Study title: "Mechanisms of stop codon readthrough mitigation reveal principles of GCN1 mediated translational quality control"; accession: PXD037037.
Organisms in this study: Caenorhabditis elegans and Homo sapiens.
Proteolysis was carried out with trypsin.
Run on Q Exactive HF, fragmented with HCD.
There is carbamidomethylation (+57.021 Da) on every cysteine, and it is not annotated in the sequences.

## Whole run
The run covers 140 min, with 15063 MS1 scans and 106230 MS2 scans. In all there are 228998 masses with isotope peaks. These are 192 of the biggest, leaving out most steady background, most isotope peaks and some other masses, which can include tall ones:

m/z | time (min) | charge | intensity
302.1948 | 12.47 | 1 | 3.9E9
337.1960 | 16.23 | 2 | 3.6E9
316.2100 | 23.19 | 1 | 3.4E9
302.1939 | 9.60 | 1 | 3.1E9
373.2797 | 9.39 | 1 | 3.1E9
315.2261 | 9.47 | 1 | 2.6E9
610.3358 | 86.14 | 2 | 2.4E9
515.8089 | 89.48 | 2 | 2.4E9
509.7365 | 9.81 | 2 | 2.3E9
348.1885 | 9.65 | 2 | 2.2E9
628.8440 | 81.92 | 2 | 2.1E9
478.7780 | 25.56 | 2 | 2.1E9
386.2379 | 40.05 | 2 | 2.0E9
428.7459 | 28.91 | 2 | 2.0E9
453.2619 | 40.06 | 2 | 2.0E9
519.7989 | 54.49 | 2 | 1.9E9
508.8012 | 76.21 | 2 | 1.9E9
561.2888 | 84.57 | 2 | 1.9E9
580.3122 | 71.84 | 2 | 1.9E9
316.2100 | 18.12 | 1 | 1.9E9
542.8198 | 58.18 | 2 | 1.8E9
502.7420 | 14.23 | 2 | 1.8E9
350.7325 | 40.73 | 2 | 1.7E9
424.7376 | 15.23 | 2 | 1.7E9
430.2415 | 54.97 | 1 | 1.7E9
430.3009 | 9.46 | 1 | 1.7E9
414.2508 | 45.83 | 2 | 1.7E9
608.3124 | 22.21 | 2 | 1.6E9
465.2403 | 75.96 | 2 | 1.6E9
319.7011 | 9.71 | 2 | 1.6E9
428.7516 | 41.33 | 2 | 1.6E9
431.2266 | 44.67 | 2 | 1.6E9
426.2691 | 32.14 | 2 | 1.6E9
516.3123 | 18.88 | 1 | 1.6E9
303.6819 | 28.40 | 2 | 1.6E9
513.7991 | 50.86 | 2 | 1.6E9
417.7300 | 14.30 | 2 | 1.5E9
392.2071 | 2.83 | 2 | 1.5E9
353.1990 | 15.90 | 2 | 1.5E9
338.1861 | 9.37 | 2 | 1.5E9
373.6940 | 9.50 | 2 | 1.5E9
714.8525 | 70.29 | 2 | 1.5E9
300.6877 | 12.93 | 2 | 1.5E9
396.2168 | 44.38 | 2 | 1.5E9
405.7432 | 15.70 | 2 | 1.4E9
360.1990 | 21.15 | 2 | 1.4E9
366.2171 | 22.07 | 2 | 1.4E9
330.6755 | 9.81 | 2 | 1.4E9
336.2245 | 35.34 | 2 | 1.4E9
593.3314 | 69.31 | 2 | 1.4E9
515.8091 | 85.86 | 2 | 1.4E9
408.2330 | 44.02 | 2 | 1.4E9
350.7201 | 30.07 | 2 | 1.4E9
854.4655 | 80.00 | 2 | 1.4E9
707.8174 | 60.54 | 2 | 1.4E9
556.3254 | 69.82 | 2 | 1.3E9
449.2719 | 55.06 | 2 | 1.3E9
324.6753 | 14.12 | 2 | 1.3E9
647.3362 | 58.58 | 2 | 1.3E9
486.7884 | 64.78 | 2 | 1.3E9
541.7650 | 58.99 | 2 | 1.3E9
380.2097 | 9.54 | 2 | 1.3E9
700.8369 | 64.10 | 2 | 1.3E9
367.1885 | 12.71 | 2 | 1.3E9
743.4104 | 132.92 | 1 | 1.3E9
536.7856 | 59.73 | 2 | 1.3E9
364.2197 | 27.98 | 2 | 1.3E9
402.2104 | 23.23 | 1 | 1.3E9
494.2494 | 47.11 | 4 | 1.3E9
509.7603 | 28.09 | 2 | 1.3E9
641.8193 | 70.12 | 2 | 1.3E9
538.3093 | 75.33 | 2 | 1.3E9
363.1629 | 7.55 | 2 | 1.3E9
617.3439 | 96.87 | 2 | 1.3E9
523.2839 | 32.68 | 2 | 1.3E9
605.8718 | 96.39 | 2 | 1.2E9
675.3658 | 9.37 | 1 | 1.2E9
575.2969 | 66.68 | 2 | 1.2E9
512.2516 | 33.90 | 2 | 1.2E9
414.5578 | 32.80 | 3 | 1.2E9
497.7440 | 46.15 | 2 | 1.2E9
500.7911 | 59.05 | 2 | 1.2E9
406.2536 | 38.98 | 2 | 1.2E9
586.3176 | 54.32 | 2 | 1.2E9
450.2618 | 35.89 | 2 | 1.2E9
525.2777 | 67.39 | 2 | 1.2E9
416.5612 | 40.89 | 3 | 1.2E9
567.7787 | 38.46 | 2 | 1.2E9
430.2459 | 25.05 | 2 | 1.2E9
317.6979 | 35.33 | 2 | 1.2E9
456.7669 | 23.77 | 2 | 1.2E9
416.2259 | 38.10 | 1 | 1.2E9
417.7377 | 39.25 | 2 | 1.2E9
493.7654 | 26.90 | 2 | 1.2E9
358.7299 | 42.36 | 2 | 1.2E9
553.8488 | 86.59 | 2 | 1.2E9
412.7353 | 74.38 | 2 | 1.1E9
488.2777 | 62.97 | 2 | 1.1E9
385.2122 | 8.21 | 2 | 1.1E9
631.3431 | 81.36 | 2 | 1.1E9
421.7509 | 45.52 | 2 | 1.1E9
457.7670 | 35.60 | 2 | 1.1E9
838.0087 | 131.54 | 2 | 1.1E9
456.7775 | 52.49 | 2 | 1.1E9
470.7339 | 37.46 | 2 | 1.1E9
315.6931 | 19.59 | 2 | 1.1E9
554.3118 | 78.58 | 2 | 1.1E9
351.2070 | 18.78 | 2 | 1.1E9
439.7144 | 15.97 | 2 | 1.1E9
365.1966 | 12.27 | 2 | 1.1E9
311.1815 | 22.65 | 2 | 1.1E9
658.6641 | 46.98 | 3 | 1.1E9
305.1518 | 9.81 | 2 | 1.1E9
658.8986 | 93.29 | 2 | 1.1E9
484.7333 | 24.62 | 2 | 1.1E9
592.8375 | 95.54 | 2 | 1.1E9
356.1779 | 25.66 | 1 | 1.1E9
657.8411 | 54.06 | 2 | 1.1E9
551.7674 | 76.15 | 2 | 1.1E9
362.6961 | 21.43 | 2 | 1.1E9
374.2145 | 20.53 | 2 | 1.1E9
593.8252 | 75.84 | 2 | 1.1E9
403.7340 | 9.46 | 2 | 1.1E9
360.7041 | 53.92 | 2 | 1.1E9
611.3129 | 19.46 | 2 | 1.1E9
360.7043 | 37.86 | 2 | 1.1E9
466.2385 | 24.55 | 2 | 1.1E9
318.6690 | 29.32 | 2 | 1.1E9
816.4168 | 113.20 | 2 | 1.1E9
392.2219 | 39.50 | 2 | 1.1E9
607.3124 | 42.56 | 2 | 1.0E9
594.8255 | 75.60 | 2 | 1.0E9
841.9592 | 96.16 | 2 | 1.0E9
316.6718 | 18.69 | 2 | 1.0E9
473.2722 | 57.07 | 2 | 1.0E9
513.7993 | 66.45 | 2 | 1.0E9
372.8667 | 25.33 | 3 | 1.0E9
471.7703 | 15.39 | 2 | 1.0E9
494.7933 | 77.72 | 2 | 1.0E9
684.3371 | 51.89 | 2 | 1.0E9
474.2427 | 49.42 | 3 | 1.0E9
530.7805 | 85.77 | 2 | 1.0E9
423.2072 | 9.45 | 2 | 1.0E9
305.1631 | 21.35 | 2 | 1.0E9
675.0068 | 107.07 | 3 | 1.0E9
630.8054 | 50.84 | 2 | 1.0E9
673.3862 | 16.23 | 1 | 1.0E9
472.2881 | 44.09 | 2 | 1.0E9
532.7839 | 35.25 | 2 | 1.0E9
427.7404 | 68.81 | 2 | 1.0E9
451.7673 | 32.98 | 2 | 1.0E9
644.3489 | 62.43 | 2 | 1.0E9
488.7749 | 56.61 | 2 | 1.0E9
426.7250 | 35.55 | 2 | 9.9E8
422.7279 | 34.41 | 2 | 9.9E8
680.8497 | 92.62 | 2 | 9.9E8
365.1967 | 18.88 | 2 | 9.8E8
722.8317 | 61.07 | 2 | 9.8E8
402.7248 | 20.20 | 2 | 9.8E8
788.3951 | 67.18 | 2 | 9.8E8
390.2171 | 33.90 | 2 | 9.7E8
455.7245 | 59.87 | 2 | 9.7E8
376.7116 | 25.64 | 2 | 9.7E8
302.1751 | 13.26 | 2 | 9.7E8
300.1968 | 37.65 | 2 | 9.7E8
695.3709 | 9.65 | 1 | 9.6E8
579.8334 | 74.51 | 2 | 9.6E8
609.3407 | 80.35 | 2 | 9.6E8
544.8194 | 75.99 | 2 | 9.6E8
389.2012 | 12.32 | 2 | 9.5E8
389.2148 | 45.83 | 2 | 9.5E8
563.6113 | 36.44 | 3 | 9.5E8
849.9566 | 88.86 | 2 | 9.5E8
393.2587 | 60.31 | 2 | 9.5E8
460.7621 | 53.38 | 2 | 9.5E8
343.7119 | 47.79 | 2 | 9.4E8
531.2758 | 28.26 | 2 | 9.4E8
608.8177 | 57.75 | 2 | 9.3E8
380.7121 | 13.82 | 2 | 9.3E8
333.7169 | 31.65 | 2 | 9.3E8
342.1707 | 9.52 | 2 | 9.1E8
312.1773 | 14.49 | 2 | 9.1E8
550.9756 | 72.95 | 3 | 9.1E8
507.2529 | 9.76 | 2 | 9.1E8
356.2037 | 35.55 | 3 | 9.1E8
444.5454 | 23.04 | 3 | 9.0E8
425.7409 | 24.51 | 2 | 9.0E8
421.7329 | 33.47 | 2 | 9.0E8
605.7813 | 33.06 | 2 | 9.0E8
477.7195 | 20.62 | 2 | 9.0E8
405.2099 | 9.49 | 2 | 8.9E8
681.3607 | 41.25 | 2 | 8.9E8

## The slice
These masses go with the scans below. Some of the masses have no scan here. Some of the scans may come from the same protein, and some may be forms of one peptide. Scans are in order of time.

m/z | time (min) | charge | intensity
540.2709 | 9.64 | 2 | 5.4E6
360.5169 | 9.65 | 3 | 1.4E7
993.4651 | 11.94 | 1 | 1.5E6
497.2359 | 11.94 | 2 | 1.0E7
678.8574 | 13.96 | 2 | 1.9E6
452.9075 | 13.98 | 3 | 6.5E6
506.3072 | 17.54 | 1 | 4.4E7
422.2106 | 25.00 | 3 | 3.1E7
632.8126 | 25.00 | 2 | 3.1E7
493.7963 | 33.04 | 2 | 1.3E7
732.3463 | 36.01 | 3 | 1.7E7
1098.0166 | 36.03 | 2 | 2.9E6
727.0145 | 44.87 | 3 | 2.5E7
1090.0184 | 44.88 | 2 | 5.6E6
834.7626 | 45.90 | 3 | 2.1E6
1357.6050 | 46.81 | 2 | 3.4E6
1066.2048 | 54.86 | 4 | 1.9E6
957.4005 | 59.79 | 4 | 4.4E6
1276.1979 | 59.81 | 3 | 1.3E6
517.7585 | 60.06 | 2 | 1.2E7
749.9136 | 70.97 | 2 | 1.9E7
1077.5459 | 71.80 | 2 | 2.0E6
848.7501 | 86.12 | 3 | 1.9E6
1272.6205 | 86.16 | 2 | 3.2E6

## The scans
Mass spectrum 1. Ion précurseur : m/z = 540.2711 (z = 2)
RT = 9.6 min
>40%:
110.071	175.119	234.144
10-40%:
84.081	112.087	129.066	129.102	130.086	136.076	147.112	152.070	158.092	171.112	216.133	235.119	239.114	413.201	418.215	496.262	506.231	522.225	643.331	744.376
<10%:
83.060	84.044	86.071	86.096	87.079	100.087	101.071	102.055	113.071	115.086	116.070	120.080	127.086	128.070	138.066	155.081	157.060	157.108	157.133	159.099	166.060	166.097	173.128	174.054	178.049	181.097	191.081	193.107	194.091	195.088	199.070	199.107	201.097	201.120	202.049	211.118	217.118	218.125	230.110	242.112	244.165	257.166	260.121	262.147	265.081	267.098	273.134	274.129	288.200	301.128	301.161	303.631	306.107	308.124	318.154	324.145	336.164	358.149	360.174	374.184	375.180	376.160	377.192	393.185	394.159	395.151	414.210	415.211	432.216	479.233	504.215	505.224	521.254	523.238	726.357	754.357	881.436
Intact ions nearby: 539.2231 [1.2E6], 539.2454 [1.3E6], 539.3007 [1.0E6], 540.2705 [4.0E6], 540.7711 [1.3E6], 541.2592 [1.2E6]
Match: TPHTFPHSR (0.99)
Peak annotations: 110.071 (H immonium) | 112.087 (R-17 immonium) | 120.080 (F immonium) | 157.108 (y1-18) | 158.092 (y1-17) | 171.112 (a2) | 175.119 (y1) | 181.097 (b2-18) | 199.107 (b2) | 262.147 (y2) | 318.154 (b3-18) | 336.164 (b3) | 432.216 (y7-18^2+) | 479.233 (y4-17) | 496.262 (y4) | 643.331 (y5) | 744.376 (y6) | 881.436 (y7)

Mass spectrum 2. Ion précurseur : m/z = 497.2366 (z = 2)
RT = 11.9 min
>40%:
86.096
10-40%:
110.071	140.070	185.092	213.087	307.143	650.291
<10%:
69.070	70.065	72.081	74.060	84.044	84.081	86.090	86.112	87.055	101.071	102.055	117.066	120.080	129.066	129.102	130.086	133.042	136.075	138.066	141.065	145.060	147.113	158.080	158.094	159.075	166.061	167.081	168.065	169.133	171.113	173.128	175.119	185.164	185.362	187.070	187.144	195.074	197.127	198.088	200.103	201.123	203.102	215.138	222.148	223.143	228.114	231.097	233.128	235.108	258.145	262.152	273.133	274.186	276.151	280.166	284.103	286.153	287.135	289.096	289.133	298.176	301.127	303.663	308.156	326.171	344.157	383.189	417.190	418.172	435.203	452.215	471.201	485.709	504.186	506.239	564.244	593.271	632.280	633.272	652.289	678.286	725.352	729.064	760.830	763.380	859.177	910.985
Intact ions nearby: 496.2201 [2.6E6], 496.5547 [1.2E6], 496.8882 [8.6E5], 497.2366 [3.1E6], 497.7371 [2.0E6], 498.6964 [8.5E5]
Match: ETIGSAQCK (0.99)
Peak annotations: 74.060 (T immonium) | 84.044 (E-18 immonium) | 84.081 (K-17 immonium) | 86.096 (L/I immonium) | 101.071 (Q immonium) | 102.055 (a1) | 117.066 (GS-28 internal) | 129.102 (y1-18) | 130.086 (y1-17) | 133.042 (C(cam) immonium) | 141.065 (SA-18 internal) | 145.060 (GS internal) | 147.113 (y1) | 159.075 (SA internal) | 171.113 (IG internal) | 187.144 (TI-28 internal) | 197.127 (TI-18 internal) | 200.103 (AQ internal) | 203.102 (a2) | 213.087 (b2-18) | 215.138 (TI internal) | 231.097 (b2) | 258.145 (IGS internal) | 287.135 (SAQ internal) | 289.096 (QC internal) | 289.133 (y2-18) | 307.143 (y2) | 326.171 (b3-18) | 344.157 (GSAQ internal) | 383.189 (b4-18) | 417.190 (y3-18) | 418.172 (y3-17) | 435.203 (y3) | 506.239 (y4) | 593.271 (y5) | 632.280 (y6-18) | 633.272 (y6-17) | 650.291 (y6) | 763.380 (y7)

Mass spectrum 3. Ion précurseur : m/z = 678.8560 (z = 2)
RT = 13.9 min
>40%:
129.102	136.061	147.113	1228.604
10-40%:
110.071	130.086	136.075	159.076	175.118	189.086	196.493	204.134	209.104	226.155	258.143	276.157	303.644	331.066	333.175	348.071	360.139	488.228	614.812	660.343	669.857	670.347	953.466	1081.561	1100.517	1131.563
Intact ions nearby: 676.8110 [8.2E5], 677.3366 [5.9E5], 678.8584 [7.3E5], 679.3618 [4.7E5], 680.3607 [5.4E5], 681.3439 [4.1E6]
Match: KPSASERLPDEK (0.90)
Peak annotations: 129.102 (y1-18) | 130.086 (y1-17) | 147.113 (y1) | 159.076 (SA internal) | 226.155 (b2) | 258.143 (y2-18) | 276.157 (y2) | 614.812 (y11^2+) | 669.857 (precursor-18^2+) | 670.347 (precursor-17^2+) | 1081.561 (b10) | 1131.563 (y10) | 1228.604 (y11)

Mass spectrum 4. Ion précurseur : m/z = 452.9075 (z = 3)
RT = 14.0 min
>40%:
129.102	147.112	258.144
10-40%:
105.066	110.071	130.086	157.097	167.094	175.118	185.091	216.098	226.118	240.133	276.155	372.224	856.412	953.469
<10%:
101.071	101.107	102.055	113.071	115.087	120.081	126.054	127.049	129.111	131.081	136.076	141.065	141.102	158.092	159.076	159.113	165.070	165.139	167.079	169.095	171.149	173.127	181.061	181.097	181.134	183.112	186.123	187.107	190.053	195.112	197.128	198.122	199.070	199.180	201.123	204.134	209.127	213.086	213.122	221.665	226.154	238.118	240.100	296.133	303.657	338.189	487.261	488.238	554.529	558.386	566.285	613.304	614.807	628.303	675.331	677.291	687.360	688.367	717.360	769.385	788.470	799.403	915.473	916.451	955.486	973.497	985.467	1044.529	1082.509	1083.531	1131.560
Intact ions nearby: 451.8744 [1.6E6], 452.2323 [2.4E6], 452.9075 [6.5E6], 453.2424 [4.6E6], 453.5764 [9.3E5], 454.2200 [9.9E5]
Same neutral mass as scan 3, at another charge and at about the same time. The peaks in common include scan 3's b2, y1, y2, y10 and y11^2+.
Match: KPSASERLPDEK (0.99)
Peak annotations: 101.107 (a1) | 102.055 (E immonium) | 129.102 (y1-18) | 130.086 (y1-17) | 147.112 (y1) | 157.097 (b3^2+) | 209.127 (b2-17) | 226.154 (b2) | 258.144 (y2-18) | 276.155 (y2) | 488.238 (y4) | 566.285 (y10^2+) | 614.807 (y11^2+) | 628.303 (PSASER internal) | 955.486 (y8-18) | 973.497 (y8) | 1044.529 (y9) | 1131.560 (y10)

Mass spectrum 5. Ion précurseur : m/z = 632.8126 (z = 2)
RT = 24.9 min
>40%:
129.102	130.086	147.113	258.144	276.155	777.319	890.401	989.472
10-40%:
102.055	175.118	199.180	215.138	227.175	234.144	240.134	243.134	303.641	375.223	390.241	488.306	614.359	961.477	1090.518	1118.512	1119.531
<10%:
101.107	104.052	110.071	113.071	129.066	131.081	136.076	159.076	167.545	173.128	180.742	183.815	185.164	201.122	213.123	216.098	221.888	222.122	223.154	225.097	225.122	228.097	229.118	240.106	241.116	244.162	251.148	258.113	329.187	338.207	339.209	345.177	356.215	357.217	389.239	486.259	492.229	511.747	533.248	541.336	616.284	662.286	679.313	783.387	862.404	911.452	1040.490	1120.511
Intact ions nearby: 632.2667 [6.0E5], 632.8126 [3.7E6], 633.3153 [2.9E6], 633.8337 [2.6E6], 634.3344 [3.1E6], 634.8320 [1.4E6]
Match: ASSMREDLVEK (0.99)
Peak annotations: 101.107 (K immonium) | 102.055 (E immonium) | 104.052 (M immonium) | 129.102 (y1-18) | 130.086 (y1-17) | 131.081 (a2) | 147.113 (y1) | 159.076 (b2) | 201.122 (DL-28 internal) | 228.097 (b3-18) | 229.118 (DL internal) | 258.144 (y2-18) | 276.155 (y2) | 375.223 (y3) | 488.306 (y4) | 533.248 (b5) | 662.286 (b6) | 777.319 (b7) | 862.404 (a8) | 890.401 (b8) | 961.477 (a9) | 989.472 (b9) | 1090.518 (a10) | 1118.512 (b10)

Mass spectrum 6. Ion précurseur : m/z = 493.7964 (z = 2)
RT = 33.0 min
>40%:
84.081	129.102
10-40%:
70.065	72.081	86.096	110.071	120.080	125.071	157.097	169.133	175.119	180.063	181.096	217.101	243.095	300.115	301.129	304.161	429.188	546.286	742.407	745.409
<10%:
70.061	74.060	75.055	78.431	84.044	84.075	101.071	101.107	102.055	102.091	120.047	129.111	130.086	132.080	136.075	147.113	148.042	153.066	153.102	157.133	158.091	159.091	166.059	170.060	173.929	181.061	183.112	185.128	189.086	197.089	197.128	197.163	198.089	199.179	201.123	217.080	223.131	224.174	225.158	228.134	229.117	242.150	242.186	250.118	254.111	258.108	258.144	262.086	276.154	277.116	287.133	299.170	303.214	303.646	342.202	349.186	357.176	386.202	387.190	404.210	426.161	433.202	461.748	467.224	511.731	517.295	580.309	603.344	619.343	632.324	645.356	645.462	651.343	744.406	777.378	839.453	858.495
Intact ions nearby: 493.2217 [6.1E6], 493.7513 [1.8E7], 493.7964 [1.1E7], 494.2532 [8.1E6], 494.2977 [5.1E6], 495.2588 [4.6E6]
Match: KLIDIQEK (0.45) / KIIDIQEK (0.45)
Leucine and isoleucine cannot be told apart here.
Peak annotations under the best match: 84.044 (E-18 immonium) | 84.081 (K-17 immonium) | 86.096 (L/I immonium) | 101.071 (Q immonium) | 101.107 (a1) | 102.055 (E immonium) | 129.102 (y1-18) | 130.086 (y1-17) | 147.113 (y1) | 224.174 (b2-18) | 225.158 (b2-17) | 242.186 (b2) | 258.144 (y2-18) | 276.154 (y2) | 386.202 (y3-18) | 387.190 (y3-17) | 404.210 (y3) | 517.295 (y4) | 632.324 (y5) | 745.409 (y6) | 858.495 (y7)
Likely also present: M[+15.9949]PPVLEER/2 at m/z 493.75, with 175.119 (y1) | 304.161 (y2) | 433.202 (y3) | 546.286 (y4) | 645.356 (y5) | 742.407 (y6)

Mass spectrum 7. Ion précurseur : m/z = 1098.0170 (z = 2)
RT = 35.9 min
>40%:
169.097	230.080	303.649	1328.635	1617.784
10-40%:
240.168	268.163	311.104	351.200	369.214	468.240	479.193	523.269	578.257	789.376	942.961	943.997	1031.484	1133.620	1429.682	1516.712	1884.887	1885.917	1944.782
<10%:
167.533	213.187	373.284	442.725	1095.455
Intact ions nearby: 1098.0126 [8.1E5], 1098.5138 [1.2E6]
Match: YM[+15.9949]PAVTSTPTVNQHETSTSK (0.90)
Peak annotations: 169.097 (PA internal) | 268.163 (PAV internal) | 311.104 (b2) | 479.193 (b4) | 523.269 (y5) | 578.257 (b5) | 789.376 (y7) | 942.961 (y18^2+) | 1328.635 (y12) | 1429.682 (y13) | 1516.712 (y14)

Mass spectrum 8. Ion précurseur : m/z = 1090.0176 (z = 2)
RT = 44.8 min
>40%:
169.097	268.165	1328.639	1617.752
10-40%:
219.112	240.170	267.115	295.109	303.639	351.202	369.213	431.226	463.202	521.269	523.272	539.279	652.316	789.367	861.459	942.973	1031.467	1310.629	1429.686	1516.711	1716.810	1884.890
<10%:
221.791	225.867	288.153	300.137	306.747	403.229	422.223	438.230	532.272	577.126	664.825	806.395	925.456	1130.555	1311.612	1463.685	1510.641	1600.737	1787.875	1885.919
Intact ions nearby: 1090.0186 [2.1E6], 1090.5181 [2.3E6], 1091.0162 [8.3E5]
Against scan 7, the neutral mass is about 16.00 Da lighter. Shared peaks include scan 7's y5, y7, y12, y13, y14 and y18^2+. Shifted by that mass: scan 7's b2 to 295.109, b4 to 463.202.
Match: YMPAVTSTPTVNQHETSTSK (0.99)
Peak annotations: 169.097 (PA internal) | 267.115 (a2) | 268.165 (PAV internal) | 288.153 (VTS internal) | 295.109 (b2) | 300.137 (MPA internal) | 369.213 (PAVT internal) | 422.223 (y4) | 463.202 (b4) | 523.272 (y5) | 652.316 (y6) | 664.825 (y12^2+) | 789.367 (y7) | 942.973 (y18^2+) | 1031.467 (y9) | 1130.555 (y10) | 1310.629 (y12-18) | 1311.612 (y12-17) | 1328.639 (y12) | 1429.686 (y13) | 1516.711 (y14) | 1600.737 (y15-17) | 1617.752 (y15) | 1716.810 (y16) | 1787.875 (y17)

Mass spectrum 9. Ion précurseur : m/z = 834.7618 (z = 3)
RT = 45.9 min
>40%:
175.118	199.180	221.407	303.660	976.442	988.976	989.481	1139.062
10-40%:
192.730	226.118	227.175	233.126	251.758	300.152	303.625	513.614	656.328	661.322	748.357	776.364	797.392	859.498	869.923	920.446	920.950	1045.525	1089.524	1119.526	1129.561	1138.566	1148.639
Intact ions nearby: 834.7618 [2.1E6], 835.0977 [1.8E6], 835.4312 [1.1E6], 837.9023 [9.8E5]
Match: LLGELHTLRDQHLNNSSSSPQR (0.99)
Peak annotations: 175.118 (y1) | 199.180 (a2) | 226.118 (PQ internal) | 227.175 (b2) | 300.152 (LGE internal) | 661.322 (y6) | 748.357 (y7) | 859.498 (b8-18) | 869.923 (y15^2+) | 920.446 (y16^2+) | 920.950 (y16^2+ isotope) | 976.442 (y9) | 988.976 (y17^2+) | 989.481 (y17^2+ isotope) | 1045.525 (y18^2+) | 1089.524 (y10) | 1129.561 (y20-18^2+) | 1138.566 (y20^2+) | 1148.639 (b10)

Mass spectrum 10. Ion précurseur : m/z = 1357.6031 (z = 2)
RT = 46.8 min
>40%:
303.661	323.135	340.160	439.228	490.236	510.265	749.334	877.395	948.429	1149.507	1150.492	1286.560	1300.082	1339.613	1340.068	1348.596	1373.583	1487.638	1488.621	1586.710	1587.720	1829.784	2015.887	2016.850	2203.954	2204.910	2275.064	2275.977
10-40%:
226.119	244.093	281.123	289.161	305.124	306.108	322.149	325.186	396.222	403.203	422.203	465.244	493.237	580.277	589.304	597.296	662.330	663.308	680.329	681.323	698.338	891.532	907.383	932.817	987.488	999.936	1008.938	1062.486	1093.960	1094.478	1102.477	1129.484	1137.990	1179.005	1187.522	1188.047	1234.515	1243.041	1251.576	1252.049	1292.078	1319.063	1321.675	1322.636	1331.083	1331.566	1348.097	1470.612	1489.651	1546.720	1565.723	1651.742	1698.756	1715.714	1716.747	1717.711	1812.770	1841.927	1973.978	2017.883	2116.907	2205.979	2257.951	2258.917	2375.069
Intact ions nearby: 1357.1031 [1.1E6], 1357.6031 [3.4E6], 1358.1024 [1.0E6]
Match: NPQVASTWNEVNSHSNAQCVSNNR via the M+1 peak (0.90)
Peak annotations: 226.119 (PQ internal) | 244.093 (NE internal) | 289.161 (y2) | 322.149 (b3-18) | 323.135 (b3-17) | 325.186 (PQV internal) | 340.160 (b3) | 396.222 (PQVA internal) | 403.203 (y3) | 422.203 (b4-17) | 439.228 (b4) | 490.236 (y4) | 493.237 (b5-17) | 510.265 (b5) | 580.277 (b6-17) | 589.304 (y5) | 597.296 (b6) | 680.329 (b7-18) | 681.323 (b7-17) | 698.338 (b7) | 749.334 (y6) | 877.395 (y7) | 948.429 (y8) | 999.936 (y17-17^2+) | 1062.486 (y9) | 1093.960 (y19-17^2+) | 1102.477 (y19^2+) | 1129.484 (y20-17^2+) | 1137.990 (y20^2+) | 1149.507 (y10) | 1179.005 (y21-17^2+) | 1187.522 (y21^2+) | 1243.041 (y22-17^2+) | 1251.576 (y22^2+) | 1286.560 (y11) | 1300.082 (y23^2+) | 1348.097 (precursor-18^2+) | 1348.596 (precursor-17^2+) | 1373.583 (y12) | 1470.612 (y13-17) | 1487.638 (y13) | 1546.720 (b14-18) | 1586.710 (y14) | 1587.720 (y14 isotope) | 1651.742 (b15) | 1812.770 (y16-17) | 1829.784 (y16) | 2015.887 (y17) | 2116.907 (y18) | 2203.954 (y19) | 2205.979 (b20-18) | 2257.951 (y20-17)

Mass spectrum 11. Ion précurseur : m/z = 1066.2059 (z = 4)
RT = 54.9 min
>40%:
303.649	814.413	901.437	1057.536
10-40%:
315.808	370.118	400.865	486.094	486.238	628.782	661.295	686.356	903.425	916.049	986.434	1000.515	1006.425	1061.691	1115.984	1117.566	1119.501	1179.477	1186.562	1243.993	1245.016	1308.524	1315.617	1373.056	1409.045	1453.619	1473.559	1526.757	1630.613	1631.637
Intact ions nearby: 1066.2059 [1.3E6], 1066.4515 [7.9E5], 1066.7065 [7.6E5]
Match: YNREGEQEIHVAQGEDDEEEEEEAEEEGVSGASLSSHR via the M+2 peak (0.90)
Peak annotations: 486.238 (y4) | 628.782 (b10^2+) | 686.356 (y6) | 814.413 (y8) | 901.437 (y9) | 1000.515 (y10) | 1006.425 (b8) | 1057.536 (y11) | 1119.501 (b9) | 1179.477 (b20^2+) | 1186.562 (y12) | 1243.993 (b21^2+) | 1308.524 (b22^2+) | 1315.617 (y13) | 1373.056 (b23^2+) | 1409.045 (y26-17^2+) | 1630.613 (b28^2+)

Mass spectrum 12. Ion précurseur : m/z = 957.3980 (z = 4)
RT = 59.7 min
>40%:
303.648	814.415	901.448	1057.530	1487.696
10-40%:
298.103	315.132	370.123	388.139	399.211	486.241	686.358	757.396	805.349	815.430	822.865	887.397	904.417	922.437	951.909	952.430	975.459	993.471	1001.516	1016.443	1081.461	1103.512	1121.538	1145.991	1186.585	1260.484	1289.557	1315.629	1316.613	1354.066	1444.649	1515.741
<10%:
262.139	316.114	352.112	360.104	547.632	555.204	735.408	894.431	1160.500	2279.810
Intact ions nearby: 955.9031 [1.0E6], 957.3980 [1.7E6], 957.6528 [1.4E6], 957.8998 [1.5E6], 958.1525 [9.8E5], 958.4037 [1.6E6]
Match: EGEQEIHVAQGEDDEEEEEEAEEEGVSGASLSSHR (0.99)
Peak annotations: 298.103 (b3-18) | 315.132 (GEQ internal) | 316.114 (b3) | 360.104 (EDD internal) | 399.211 (y3) | 486.241 (y4) | 555.204 (b5-18) | 686.358 (y6) | 757.396 (y7) | 805.349 (b7-18) | 814.415 (y8) | 822.865 (y16^2+) | 887.397 (y17^2+) | 894.431 (a8) | 901.448 (y9) | 904.417 (b8-18) | 922.437 (b8) | 951.909 (y18^2+) | 975.459 (b9-18) | 993.471 (b9) | 1016.443 (y19^2+) | 1057.530 (y11) | 1103.512 (b10-18) | 1121.538 (b10) | 1186.585 (y12) | 1289.557 (b12-18) | 1315.629 (y13) | 1444.649 (y14)

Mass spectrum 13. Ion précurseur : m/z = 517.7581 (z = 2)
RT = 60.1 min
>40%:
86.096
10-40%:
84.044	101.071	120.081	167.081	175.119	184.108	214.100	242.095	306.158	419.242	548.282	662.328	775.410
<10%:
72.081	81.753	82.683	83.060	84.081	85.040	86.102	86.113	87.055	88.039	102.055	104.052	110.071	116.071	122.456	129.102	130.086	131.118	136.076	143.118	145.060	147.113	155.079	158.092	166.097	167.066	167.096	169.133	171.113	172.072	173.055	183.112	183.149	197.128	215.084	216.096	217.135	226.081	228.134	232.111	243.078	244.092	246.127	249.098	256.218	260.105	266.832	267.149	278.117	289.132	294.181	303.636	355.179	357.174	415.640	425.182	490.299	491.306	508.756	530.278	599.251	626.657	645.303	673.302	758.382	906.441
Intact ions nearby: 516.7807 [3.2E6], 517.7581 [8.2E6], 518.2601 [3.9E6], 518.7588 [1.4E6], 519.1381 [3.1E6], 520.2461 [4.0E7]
Match: QMLNELMR (0.99)
Peak annotations: 84.044 (E-18 immonium) | 86.096 (L/I immonium) | 87.055 (N immonium) | 101.071 (a1) | 102.055 (E immonium) | 104.052 (M immonium) | 158.092 (y1-17) | 175.119 (y1) | 216.096 (NE-28 internal) | 226.081 (NE-18 internal) | 228.134 (LN internal) | 232.111 (a2) | 242.095 (b2-18) | 243.078 (b2-17) | 244.092 (NE internal) | 260.105 (b2) | 289.132 (y2-17) | 306.158 (y2) | 355.179 (b3-18) | 357.174 (LNE internal) | 419.242 (y3) | 508.756 (precursor-18^2+) | 530.278 (y4-18) | 548.282 (y4) | 599.251 (b5-17) | 645.303 (y5-17) | 662.328 (y5) | 758.382 (y6-17) | 775.410 (y6) | 906.441 (y7)

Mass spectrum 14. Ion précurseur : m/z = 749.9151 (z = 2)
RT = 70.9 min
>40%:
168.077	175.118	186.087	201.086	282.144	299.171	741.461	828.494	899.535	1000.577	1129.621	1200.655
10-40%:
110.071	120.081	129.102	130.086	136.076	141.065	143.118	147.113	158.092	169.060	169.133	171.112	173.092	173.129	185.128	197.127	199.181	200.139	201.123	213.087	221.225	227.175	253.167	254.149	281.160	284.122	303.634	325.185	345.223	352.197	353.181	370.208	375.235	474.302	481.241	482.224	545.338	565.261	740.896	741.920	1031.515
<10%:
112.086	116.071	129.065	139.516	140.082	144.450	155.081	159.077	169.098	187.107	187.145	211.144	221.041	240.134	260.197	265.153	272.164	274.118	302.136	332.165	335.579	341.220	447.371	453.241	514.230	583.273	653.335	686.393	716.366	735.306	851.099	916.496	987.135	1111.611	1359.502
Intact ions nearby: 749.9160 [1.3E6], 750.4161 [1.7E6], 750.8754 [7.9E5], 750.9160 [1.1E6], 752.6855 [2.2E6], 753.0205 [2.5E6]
Match: QGLAETASPVAVSLR (0.99)
Peak annotations: 112.086 (R-17 immonium) | 141.065 (AS-18 internal) | 143.118 (GL-28 internal) | 155.081 (TA-18 internal) | 158.092 (a2) | 159.077 (AS internal) | 168.077 (b2-18) | 169.060 (b2-17) | 169.098 (VS-18 internal) | 169.133 (PV-28 internal) | 171.112 (GL internal) | 173.092 (TA internal) | 173.129 (SL-28 internal) | 175.118 (y1) | 185.128 (LA internal) | 186.087 (b2) | 187.107 (VS internal) | 197.127 (PV internal) | 201.086 (AE internal) | 201.123 (SL internal) | 281.160 (b3-18) | 282.144 (b3-17) | 284.122 (AET-18 internal) | 299.171 (b3) | 302.136 (AET internal) | 352.197 (b4-18) | 353.181 (b4-17) | 370.208 (b4) | 375.235 (y3) | 474.302 (y4) | 481.241 (b5-18) | 482.224 (b5-17) | 545.338 (y5) | 583.273 (b6-17) | 741.461 (y7) | 828.494 (y8) | 899.535 (y9) | 1000.577 (y10) | 1111.611 (y11-18) | 1129.621 (y11) | 1200.655 (y12)

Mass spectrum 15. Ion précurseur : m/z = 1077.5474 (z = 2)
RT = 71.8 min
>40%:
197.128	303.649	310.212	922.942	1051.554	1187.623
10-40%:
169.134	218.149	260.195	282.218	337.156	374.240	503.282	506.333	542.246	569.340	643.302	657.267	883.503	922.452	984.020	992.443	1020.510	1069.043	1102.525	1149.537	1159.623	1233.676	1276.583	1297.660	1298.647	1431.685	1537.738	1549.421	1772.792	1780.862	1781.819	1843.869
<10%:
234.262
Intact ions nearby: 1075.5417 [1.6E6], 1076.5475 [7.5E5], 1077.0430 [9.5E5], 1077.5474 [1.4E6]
Match: ILARDPQQEPMEEIENLK via the M+1 peak (0.90)
Peak annotations: 260.195 (y2) | 374.240 (y3) | 503.282 (y4) | 569.340 (b5) | 1020.510 (y17^2+) | 1051.554 (b9) | 1537.738 (b13)

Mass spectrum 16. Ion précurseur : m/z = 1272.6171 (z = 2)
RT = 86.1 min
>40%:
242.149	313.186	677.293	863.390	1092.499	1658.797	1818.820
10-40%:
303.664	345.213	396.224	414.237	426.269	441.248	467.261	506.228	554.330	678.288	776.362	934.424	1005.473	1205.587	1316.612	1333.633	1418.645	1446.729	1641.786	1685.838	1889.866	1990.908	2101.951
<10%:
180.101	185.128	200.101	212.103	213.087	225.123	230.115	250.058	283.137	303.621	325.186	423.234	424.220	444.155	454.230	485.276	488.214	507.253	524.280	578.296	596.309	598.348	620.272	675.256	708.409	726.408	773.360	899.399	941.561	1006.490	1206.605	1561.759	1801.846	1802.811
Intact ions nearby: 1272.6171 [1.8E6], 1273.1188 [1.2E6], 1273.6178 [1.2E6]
Match: IQALQTACPDLQLSAASVGN[+0.9840]CPTK (0.95)
Peak annotations: 185.128 (AL internal) | 200.101 (QA internal) | 212.103 (QT-18 internal) | 213.087 (PD internal) | 225.123 (b2-17) | 230.115 (QT internal) | 242.149 (b2) | 313.186 (b3) | 345.213 (y3) | 414.237 (ALQT internal) | 426.269 (b4) | 441.248 (QALQ internal) | 444.155 (ACPD internal) | 454.230 (PDLQ internal) | 488.214 (y4-17) | 554.330 (b5) | 620.272 (y5) | 677.293 (y6) | 708.409 (b7-18) | 726.408 (b7) | 776.362 (y7) | 863.390 (y8) | 934.424 (y9) | 1005.473 (y10) | 1092.499 (y11) | 1205.587 (y12) | 1316.612 (y13-17) | 1333.633 (y13) | 1446.729 (y14) | 1561.759 (y15) | 1641.786 (y16-17) | 1658.797 (y16) | 1818.820 (y17) | 1889.866 (y18) | 1990.908 (y19) | 2101.951 (y20-17)

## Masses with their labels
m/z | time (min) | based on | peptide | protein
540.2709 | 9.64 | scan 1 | TPHTFPHSR | PCM1
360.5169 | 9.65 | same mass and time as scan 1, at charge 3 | TPHTFPHSR | PCM1
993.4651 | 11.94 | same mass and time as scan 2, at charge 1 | ETIGSAQCK | PCM1
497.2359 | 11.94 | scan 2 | ETIGSAQCK | PCM1
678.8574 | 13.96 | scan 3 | KPSASERLPDEK | PCM1
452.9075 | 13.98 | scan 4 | KPSASERLPDEK | PCM1
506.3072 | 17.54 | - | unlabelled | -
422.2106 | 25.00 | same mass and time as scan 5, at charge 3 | ASSMREDLVEK | PCM1
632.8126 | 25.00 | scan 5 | ASSMREDLVEK | PCM1
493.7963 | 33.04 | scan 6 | KLIDIQEK (I or L uncertain) | PCM1 (or a close relative)
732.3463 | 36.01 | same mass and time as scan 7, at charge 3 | YM[+15.9949]PAVTSTPTVNQHETSTSK | PCM1
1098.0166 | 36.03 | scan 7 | YM[+15.9949]PAVTSTPTVNQHETSTSK | PCM1
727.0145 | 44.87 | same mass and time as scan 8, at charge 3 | YMPAVTSTPTVNQHETSTSK | PCM1
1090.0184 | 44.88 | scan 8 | YMPAVTSTPTVNQHETSTSK | PCM1
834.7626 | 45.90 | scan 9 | LLGELHTLRDQHLNNSSSSPQR | PCM1
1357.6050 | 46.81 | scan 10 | NPQVASTWNEVNSHSNAQCVSNNR via the M+1 peak | PCM1
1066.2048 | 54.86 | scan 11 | YNREGEQEIHVAQGEDDEEEEEEAEEEGVSGASLSSHR via the M+2 peak | PCM1
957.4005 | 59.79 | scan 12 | EGEQEIHVAQGEDDEEEEEEAEEEGVSGASLSSHR | PCM1
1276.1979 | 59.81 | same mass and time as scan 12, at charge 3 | EGEQEIHVAQGEDDEEEEEEAEEEGVSGASLSSHR | PCM1
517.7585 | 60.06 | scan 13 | QMLNELMR | PCM1
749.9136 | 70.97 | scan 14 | QGLAETASPVAVSLR | PCM1
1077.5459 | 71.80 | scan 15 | ILARDPQQEPMEEIENLK via the M+1 peak | PCM1
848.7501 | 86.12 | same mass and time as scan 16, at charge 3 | IQALQTACPDLQLSAASVGN[+0.9840]CPTK | PCM1
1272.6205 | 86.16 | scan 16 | IQALQTACPDLQLSAASVGN[+0.9840]CPTK | PCM1

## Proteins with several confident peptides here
- Scans 1, 2, 3, 4, 5, 6, 7, 8, 9, 10, 11, 12, 13, 14, 15 and 16: 14 peptides of Pericentriolar material 1 protein (PCM1, Q15154, Homo sapiens). These scans cover residues 79-87, 164-172, 219-229, 260-277, 382-393, 413-434, 550-573, 605-642, 755-786, 788-807, 854-868 and 1077-1084 of its 2024 residues. 1 of the peptides could also come from a close relative.